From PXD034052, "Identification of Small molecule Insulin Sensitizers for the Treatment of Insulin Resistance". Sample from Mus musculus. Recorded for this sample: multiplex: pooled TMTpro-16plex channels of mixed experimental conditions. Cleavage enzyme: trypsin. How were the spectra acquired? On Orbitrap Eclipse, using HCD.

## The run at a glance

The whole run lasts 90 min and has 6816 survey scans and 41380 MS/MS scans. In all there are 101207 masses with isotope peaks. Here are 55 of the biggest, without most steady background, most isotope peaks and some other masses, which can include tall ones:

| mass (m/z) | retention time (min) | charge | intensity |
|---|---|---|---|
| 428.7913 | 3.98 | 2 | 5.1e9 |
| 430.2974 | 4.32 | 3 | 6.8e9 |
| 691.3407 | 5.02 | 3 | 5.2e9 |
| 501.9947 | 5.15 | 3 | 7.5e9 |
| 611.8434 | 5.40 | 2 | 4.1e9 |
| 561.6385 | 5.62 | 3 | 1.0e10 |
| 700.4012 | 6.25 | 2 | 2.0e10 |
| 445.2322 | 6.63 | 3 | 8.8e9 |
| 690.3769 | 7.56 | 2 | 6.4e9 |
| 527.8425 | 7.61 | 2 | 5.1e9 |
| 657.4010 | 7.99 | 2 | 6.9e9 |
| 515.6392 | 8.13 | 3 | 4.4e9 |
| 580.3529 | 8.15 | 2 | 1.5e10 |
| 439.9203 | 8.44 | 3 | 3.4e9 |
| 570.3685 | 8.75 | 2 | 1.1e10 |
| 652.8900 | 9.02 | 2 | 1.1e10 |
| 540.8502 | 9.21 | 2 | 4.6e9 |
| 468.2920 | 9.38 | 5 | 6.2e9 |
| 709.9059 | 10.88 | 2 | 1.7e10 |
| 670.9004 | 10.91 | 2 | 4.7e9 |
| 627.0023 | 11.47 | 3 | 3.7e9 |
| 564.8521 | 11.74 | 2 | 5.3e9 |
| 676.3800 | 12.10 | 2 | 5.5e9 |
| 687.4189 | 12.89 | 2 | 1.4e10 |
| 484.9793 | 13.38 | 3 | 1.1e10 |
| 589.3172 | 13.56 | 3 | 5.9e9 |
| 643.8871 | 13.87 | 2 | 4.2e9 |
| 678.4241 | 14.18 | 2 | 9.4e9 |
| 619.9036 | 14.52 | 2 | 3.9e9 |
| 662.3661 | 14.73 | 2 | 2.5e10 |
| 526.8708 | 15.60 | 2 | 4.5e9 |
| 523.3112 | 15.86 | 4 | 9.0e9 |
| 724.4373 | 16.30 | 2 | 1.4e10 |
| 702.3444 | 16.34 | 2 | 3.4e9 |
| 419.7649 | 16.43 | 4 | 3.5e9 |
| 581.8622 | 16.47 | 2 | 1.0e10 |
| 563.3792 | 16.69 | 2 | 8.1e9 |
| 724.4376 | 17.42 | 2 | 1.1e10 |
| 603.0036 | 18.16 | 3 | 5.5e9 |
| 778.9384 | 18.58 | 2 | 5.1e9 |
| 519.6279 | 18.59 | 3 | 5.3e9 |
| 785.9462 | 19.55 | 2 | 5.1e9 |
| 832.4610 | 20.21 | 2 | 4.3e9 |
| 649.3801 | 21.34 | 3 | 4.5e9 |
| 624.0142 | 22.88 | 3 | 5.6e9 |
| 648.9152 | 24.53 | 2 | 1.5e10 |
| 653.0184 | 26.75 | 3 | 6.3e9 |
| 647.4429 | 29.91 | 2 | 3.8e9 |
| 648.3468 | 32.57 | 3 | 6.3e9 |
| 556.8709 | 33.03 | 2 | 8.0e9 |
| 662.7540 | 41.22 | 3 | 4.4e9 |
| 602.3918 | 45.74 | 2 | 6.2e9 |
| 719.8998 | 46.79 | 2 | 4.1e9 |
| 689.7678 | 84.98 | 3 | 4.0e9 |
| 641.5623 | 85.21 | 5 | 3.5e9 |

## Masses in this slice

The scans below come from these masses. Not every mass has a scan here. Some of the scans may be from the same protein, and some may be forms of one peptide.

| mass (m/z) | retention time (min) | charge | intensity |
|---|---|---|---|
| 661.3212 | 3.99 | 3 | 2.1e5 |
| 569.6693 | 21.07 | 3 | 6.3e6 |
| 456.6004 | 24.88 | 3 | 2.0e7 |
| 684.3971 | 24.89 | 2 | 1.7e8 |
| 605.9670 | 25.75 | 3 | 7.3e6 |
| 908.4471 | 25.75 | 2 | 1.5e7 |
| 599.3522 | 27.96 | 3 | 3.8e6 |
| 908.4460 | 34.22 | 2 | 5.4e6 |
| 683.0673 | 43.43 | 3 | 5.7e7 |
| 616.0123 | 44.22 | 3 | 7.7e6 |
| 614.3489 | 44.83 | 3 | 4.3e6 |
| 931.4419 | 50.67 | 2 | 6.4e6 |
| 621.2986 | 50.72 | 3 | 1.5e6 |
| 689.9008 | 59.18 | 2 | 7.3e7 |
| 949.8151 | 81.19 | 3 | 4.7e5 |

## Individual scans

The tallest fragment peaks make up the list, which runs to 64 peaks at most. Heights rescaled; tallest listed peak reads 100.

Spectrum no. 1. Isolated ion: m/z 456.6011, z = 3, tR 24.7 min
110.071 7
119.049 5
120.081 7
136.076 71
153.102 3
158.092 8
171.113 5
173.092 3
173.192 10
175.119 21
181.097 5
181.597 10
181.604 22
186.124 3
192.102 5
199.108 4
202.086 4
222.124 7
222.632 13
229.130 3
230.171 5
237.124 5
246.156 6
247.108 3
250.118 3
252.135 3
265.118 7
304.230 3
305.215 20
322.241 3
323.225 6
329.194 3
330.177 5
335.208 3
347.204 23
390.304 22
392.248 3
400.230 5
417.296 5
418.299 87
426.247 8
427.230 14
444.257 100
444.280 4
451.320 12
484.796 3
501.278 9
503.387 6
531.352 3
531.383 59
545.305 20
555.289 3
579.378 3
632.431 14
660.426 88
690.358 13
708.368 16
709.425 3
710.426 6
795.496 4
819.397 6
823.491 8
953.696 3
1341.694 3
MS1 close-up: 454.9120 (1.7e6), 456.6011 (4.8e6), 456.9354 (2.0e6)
Candidates, best first: {"[TMTpro]-LLEYTPTAR": "secure, 99%"}
Source protein: Glycogen synthase kinase-3 beta (Gsk3b, Q9WV60)
Peak annotations:
136.076  immonium Y
158.092  y1-NH3
171.113  internal TP-CO
173.092  internal TA
175.119  y1
181.097  internal TP-H2O
199.108  internal TP
222.632  y4++
229.130  y2-NH3
237.124  internal YT-CO
246.156  y2
247.108  internal YT-H2O
265.118  internal YT
305.215  tag ion
329.194  y3-H2O
330.177  y3-NH3
347.204  y3
390.304  a1
418.299  b1
426.247  y4-H2O
427.230  y4-NH3
444.257  y4
503.387  a2
531.383  b2
545.305  y5
632.431  a3
660.426  b3
690.358  y6-H2O
708.368  y6
795.496  a4
819.397  y7-H2O
823.491  b4

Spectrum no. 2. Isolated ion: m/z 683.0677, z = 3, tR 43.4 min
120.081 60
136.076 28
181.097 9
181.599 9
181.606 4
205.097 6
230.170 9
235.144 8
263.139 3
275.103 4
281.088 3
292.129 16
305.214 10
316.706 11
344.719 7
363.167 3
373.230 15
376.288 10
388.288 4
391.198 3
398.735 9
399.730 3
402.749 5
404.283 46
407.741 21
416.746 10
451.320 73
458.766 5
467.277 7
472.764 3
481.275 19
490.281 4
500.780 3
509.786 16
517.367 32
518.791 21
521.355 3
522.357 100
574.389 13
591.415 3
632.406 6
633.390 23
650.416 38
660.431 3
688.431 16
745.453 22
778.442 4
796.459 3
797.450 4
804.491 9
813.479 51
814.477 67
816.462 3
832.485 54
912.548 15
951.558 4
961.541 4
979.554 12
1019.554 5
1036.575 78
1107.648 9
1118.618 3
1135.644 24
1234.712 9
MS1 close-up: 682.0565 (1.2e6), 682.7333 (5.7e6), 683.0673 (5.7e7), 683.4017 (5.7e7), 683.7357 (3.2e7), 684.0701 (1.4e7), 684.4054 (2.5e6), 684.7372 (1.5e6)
Candidates, best first: {"[TMTpro]-VIGNGSFGVVYQAK[TMTpro]": "secure, 99%"}
Source protein: Glycogen synthase kinase-3 beta (Gsk3b, Q9WV60)
Peak annotations:
120.081  immonium F
136.076  immonium Y
205.097  internal FG
235.144  internal VY-CO
263.139  internal VY
292.129  internal YQ
305.214  tag ion
363.167  internal YQA
376.288  a1
391.198  internal VYQ
404.283  b1
451.320  y1
517.367  b2
522.357  y2
574.389  b3
632.406  y3-H2O
633.390  y3-NH3
650.416  y3
688.431  b4
745.453  b5
796.459  y4-NH3
804.491  a6
813.479  y4
814.477  b6-H2O
832.485  b6
912.548  y5
951.558  a7
961.541  b7-H2O
979.554  b7
1019.554  b8-NH3
1036.575  b8
1107.648  a9
1118.618  b9-NH3
1135.644  b9
1234.712  b10

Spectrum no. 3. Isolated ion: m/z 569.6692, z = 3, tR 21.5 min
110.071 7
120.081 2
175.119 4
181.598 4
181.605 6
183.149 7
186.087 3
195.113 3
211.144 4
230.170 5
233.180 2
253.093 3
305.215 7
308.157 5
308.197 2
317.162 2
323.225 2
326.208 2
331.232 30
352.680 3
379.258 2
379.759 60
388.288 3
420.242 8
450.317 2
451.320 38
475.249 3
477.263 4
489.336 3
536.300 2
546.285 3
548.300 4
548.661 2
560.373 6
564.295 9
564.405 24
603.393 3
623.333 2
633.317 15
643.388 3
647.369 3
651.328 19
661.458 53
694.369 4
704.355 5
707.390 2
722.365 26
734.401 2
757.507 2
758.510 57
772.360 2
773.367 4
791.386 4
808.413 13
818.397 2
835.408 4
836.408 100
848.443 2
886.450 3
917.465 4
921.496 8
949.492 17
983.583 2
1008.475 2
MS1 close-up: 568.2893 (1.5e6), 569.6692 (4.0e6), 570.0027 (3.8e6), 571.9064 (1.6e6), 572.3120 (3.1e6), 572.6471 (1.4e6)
Candidates, best first: {"[TMTpro]-N[Deamidated]GSSANIPPLK[TMTpro]": "secure, 99%"}
Source protein: Clustered mitochondria protein homolog (Cluh, Q5SW19)
Peak annotations:
183.149  internal IP-CO
186.087  internal AN
195.113  internal PP
211.144  internal IP
305.215  tag ion
308.197  internal IPP
331.232  y3++
379.759  y4++
420.242  b1
451.320  y1
477.263  b2
536.300  a3
546.285  b3-H2O
564.295  b3
564.405  y2
623.333  a4
633.317  b4-H2O
651.328  b4
661.458  y3
694.369  a5
704.355  b5-H2O
722.365  b5
758.510  y4
808.413  a6
818.397  b6-H2O
836.408  b6
921.496  a7
949.492  b7

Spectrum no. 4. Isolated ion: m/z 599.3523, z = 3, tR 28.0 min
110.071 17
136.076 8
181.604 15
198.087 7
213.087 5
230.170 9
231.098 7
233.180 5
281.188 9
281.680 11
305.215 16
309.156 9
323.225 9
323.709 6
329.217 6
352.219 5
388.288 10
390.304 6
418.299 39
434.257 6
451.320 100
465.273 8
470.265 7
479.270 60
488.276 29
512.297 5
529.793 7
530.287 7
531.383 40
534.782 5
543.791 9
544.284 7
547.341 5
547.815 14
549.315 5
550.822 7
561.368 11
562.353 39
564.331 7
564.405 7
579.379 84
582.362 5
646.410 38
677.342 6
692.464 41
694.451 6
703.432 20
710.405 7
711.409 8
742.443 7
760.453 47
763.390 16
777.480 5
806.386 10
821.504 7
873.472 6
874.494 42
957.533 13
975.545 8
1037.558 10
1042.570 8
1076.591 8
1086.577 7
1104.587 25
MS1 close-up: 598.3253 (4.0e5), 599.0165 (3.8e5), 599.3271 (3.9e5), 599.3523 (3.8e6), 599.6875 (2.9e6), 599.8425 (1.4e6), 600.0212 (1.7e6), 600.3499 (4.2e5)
Candidates, best first: {"[TMTpro]-LLDGGNTEIQK[TMTpro]": "secure, 99%"}
Source protein: Inositol 1,4,5-trisphosphate-gated calcium channel ITPR3 (Itpr3, P70227)
Peak annotations:
213.087  internal TE-H2O
231.098  internal TE
281.680  y2-NH3++
305.215  tag ion
390.304  a1
418.299  b1
451.320  y1
531.383  b2
561.368  y2-H2O
562.353  y2-NH3
579.379  y2
646.410  b3
692.464  y3
703.432  b4
742.443  b5-H2O
760.453  b5
821.504  y4
874.494  b6
957.533  b7-H2O
975.545  b7
1076.591  y7-NH3
1086.577  b8-H2O
1104.587  b8

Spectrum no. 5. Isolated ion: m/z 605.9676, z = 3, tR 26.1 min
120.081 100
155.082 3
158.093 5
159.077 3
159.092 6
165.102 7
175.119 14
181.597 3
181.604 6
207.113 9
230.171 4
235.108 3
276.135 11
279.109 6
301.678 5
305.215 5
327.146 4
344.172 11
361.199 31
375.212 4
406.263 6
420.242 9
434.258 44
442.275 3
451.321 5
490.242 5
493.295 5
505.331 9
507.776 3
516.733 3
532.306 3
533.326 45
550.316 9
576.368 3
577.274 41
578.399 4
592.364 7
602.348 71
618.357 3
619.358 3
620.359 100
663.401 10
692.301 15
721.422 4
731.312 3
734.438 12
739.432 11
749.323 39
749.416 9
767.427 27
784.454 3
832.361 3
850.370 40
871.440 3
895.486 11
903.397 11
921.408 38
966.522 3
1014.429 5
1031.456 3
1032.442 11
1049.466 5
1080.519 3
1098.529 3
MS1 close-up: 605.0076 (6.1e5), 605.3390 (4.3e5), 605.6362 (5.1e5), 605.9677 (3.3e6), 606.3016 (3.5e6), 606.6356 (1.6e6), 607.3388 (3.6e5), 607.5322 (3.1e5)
Candidates, best first: {"[TMTpro]-EVSFQATGDSEWR": "secure, 99%"}
Source protein: Complement component 1 Q subcomponent-binding protein, mitochondrial (C1qbp, O35658)
Peak annotations:
120.081  immonium F
158.093  y1-NH3
159.077  internal TG
159.092  immonium W
175.119  y1
207.113  internal SF-CO
235.108  internal SF
276.135  internal FQ
305.215  tag ion
344.172  y2-NH3
361.199  y2
406.263  a1
434.258  b1
490.242  y3
505.331  a2
533.326  b2
577.274  y4
592.364  a3
602.348  b3-H2O
620.359  b3
692.301  y5
731.312  y6-H2O
739.432  a4
749.323  y6
749.416  b4-H2O
767.427  b4
832.361  y7-H2O
850.370  y7
895.486  b5
903.397  y8-H2O
921.408  y8
966.522  b6
1031.456  y9-H2O
1032.442  y9-NH3
1049.466  y9

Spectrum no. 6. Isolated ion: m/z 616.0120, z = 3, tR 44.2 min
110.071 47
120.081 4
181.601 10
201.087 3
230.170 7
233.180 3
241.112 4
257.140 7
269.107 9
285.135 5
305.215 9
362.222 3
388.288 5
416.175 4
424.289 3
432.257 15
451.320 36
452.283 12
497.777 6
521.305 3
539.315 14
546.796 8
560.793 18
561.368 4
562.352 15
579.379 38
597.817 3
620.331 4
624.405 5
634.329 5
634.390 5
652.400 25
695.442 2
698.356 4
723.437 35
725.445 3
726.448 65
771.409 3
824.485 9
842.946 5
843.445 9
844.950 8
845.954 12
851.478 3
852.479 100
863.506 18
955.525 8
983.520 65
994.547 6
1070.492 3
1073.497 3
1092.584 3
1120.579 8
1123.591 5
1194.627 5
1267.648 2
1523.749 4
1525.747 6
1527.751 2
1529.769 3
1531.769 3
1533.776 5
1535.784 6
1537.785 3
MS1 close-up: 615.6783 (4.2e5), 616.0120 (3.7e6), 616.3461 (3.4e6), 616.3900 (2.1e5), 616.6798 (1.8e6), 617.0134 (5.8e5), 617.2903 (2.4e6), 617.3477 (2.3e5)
Candidates, best first: {"[TMTpro]-FSLAEMHFQK[TMTpro]": "secure, 99%"}
Source protein: Cell division cycle protein 27 homolog (Cdc27, A2A6Q5)
Peak annotations:
110.071  immonium H
120.081  immonium F
201.087  internal AE
241.112  internal MH-CO
257.140  internal HF-CO
269.107  internal MH
285.135  internal HF
305.215  tag ion
416.175  internal MHF
424.289  a1
432.257  y4++
451.320  y1
452.283  b1
497.777  y5++
521.305  b2-H2O
539.315  b2
560.793  b7++
561.368  y2-H2O
562.352  y2-NH3
579.379  y2
597.817  y7++
624.405  a3
634.329  b8++
634.390  b3-H2O
652.400  b3
695.442  a4
698.356  b9++
723.437  b4
726.448  y3
824.485  a5
852.479  b5
863.506  y4
955.525  a6
983.520  b6
994.547  y5
1092.584  a7
1120.579  b7
1123.591  y6
1194.627  y7
1267.648  b8

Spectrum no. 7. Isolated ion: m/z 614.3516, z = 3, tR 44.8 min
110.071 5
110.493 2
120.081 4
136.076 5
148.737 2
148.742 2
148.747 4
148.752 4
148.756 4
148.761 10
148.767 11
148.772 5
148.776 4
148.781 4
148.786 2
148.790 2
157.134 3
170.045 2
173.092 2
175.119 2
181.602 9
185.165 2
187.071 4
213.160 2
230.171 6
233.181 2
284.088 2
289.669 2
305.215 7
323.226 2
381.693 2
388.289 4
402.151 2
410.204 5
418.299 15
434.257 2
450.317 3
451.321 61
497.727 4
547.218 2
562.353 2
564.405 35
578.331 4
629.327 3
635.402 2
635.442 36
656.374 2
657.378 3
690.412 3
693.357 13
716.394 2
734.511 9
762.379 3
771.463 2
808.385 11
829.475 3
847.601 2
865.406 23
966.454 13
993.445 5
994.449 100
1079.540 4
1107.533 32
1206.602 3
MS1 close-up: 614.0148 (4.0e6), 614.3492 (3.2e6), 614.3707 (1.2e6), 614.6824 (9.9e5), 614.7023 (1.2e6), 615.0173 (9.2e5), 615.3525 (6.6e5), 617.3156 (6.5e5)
Candidates, best first: {"[TMTpro]-LC[Carbamidomethyl]DS[Formyl]GELVAIK[TMTpro]": "probable, 90%"}
Source protein: Glycogen synthase kinase-3 beta (Gsk3b, Q9WV60)
Peak annotations:
185.165  internal LV-CO
187.071  internal GE
213.160  internal LV
305.215  tag ion
418.299  b1
451.321  y1
564.405  y2
578.331  b2
635.442  y3
693.357  b3
734.511  y4
808.385  b4
847.601  y5
865.406  b5
966.454  a6
994.449  b6
1079.540  a7
1107.533  b7
1206.602  b8

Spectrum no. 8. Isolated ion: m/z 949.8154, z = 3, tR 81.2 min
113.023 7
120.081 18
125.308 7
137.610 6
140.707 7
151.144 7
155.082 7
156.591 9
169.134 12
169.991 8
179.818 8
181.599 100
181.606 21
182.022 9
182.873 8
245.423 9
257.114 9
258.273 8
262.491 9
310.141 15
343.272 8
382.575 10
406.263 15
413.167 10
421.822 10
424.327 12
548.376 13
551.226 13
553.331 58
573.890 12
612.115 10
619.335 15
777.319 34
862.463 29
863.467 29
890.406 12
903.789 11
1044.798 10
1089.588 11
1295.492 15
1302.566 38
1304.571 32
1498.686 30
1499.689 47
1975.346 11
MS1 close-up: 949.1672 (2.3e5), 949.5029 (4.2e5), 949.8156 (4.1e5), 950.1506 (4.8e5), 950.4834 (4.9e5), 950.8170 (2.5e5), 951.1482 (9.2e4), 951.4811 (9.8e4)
Candidates, best first: {"[TMTpro]-TFPPDLNFLPVPGEELPEEC[Carbamidomethyl]SR": "probable, 90%"}
Source protein: Clustered mitochondria protein homolog (Cluh, Q5SW19)
Peak annotations:
120.081  immonium F
310.141  internal PPD
406.263  b1
413.167  internal PGEE
551.226  y4
553.331  b2
777.319  y6
862.463  b5
863.467  b5 isotope
890.406  y7
1089.588  b7
1302.566  y11
1498.686  y13
1499.689  y13 isotope

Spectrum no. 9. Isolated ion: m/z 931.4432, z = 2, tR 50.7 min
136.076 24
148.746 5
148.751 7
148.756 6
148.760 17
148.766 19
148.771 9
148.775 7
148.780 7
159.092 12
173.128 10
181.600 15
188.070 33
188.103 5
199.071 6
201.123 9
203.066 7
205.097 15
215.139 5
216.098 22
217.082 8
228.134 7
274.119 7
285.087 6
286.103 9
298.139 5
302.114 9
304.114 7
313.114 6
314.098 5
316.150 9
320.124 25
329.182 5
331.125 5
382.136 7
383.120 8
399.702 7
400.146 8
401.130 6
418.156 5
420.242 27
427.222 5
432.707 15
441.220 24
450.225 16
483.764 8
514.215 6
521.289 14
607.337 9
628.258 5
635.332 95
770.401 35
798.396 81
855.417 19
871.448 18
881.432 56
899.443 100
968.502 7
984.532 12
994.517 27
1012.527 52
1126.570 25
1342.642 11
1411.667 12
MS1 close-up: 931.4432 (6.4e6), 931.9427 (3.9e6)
Candidates, best first: {"[TMTpro]-DTNYTLNTDSLDW": "secure, 99%"}
Source protein: Complement component 1 Q subcomponent-binding protein, mitochondrial (C1qbp, O35658)
Peak annotations:
136.076  immonium Y
159.092  immonium W
173.128  internal SL-CO
188.103  internal TN-CO
199.071  internal TD-H2O
201.123  internal SL
203.066  internal DS
205.097  y1
215.139  internal TL
216.098  internal TN
217.082  internal TD
228.134  internal LN
286.103  internal TDS-H2O
298.139  internal DSL-H2O
302.114  y2-H2O
304.114  internal TDS
313.114  internal NTD-H2O
316.150  internal DSL
320.124  y2
329.182  internal TLN
331.125  internal NTD
418.156  internal NTDS
420.242  b1
521.289  b2
607.337  a3
635.332  b3
770.401  a4
798.396  b4
871.448  a5
881.432  b5-H2O
899.443  b5
984.532  a6
994.517  b6-H2O
1012.527  b6
1126.570  b7
1342.642  b9
1411.667  b10-H2O

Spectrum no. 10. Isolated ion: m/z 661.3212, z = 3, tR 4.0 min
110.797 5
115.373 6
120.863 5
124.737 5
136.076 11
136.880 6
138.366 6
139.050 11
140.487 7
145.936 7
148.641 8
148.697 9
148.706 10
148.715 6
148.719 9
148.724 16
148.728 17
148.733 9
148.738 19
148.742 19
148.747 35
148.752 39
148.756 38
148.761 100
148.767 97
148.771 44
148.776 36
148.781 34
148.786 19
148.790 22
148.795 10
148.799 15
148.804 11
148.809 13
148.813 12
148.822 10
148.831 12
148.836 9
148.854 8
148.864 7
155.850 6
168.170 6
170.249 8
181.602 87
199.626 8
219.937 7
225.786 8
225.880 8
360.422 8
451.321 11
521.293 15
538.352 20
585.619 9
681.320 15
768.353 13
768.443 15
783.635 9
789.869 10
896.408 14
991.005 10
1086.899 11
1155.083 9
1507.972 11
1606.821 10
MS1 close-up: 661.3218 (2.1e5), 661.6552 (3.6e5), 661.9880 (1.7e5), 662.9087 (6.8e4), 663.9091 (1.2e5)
Candidates, best first: {"[TMTpro]-SEC[Carbamidomethyl]SQASC[Carbamidomethyl]TESK[TMTpro]": "probable, 90%"}
Source protein: MORC family CW-type zinc finger protein 3 (Morc3, F7BJB9)
Peak annotations:
451.321  y1
521.293  b2
538.352  y2
681.320  b3
768.353  b4
768.443  y4
896.408  b5

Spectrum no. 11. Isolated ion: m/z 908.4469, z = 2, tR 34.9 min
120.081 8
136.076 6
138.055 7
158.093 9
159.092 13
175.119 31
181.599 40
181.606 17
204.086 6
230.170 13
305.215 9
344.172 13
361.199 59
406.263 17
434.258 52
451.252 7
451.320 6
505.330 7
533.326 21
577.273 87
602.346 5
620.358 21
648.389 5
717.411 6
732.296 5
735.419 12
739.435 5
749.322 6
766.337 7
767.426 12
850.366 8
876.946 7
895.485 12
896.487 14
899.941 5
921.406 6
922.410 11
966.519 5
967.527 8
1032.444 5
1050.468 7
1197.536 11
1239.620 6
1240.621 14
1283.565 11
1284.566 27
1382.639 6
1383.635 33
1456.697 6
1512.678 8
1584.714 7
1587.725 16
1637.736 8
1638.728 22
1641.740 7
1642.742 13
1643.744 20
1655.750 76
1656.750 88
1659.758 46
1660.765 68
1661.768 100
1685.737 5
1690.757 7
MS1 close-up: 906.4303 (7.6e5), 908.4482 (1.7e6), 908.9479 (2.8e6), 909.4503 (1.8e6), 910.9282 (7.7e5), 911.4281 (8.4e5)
The same neutral mass as scan 5, at another charge, but 9 min later. Recurring here: that scan's b5, b6, y1, y2, y4, y6, y7 and y8.
Candidates, best first: {"[TMTpro]-EVSFQATGDSEWR": "secure, 99%"}
Source protein: Complement component 1 Q subcomponent-binding protein, mitochondrial (C1qbp, O35658)
Peak annotations:
120.081  immonium F
158.093  y1-NH3
159.092  immonium W
175.119  y1
305.215  tag ion
344.172  y2-NH3
361.199  y2
406.263  a1
434.258  b1
505.330  a2
533.326  b2
577.273  y4
602.346  b3-H2O
620.358  b3
732.296  y6-NH3
739.435  a4
749.322  y6
767.426  b4
850.366  y7
895.485  b5
899.941  parent-NH3++
921.406  y8
966.519  b6
1032.444  y9-NH3
1239.620  b9
1283.565  y11
1382.639  y12

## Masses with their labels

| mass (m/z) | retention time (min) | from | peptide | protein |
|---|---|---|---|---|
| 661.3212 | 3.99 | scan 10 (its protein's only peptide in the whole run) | [TMTpro]-SEC[Carbamidomethyl]SQASC[Carbamidomethyl]TESK[TMTpro] | Morc3 (rests on one peptide) |
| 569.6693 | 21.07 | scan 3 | [TMTpro]-N[Deamidated]GSSANIPPLK[TMTpro] | Cluh |
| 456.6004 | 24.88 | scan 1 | [TMTpro]-LLEYTPTAR | Gsk3b |
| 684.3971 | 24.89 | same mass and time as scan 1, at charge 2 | [TMTpro]-LLEYTPTAR | Gsk3b |
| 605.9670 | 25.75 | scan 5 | [TMTpro]-EVSFQATGDSEWR | C1qbp |
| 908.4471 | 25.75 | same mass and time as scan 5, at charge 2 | [TMTpro]-EVSFQATGDSEWR | C1qbp |
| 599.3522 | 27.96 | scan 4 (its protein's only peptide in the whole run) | [TMTpro]-LLDGGNTEIQK[TMTpro] | Itpr3 (rests on one peptide) |
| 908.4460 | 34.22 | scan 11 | [TMTpro]-EVSFQATGDSEWR | C1qbp |
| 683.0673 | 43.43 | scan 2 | [TMTpro]-VIGNGSFGVVYQAK[TMTpro] | Gsk3b |
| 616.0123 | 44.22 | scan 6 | [TMTpro]-FSLAEMHFQK[TMTpro] | Cdc27 |
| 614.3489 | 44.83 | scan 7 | [TMTpro]-LC[Carbamidomethyl]DS[Formyl]GELVAIK[TMTpro] | Gsk3b |
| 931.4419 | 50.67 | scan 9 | [TMTpro]-DTNYTLNTDSLDW | C1qbp |
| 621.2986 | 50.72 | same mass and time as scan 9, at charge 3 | [TMTpro]-DTNYTLNTDSLDW | C1qbp |
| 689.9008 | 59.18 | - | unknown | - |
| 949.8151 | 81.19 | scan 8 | [TMTpro]-TFPPDLNFLPVPGEELPEEC[Carbamidomethyl]SR | Cluh |

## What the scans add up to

- Scans 1, 2 and 7: 3 peptides of Glycogen synthase kinase-3 beta (Gsk3b, Q9WV60). These scans cover residues 61-85 and 320-328 of its 420 residues.
- Scans 3 and 8: 2 peptides of Clustered mitochondria protein homolog (Cluh, Q5SW19). These scans cover residues 569-590 and 1216-1226 of its 1315 residues.
- Scans 5, 9 and 11: 2 peptides of Complement component 1 Q subcomponent-binding protein, mitochondrial (C1qbp, O35658). These scans cover residues 204-229 of its 278 residues.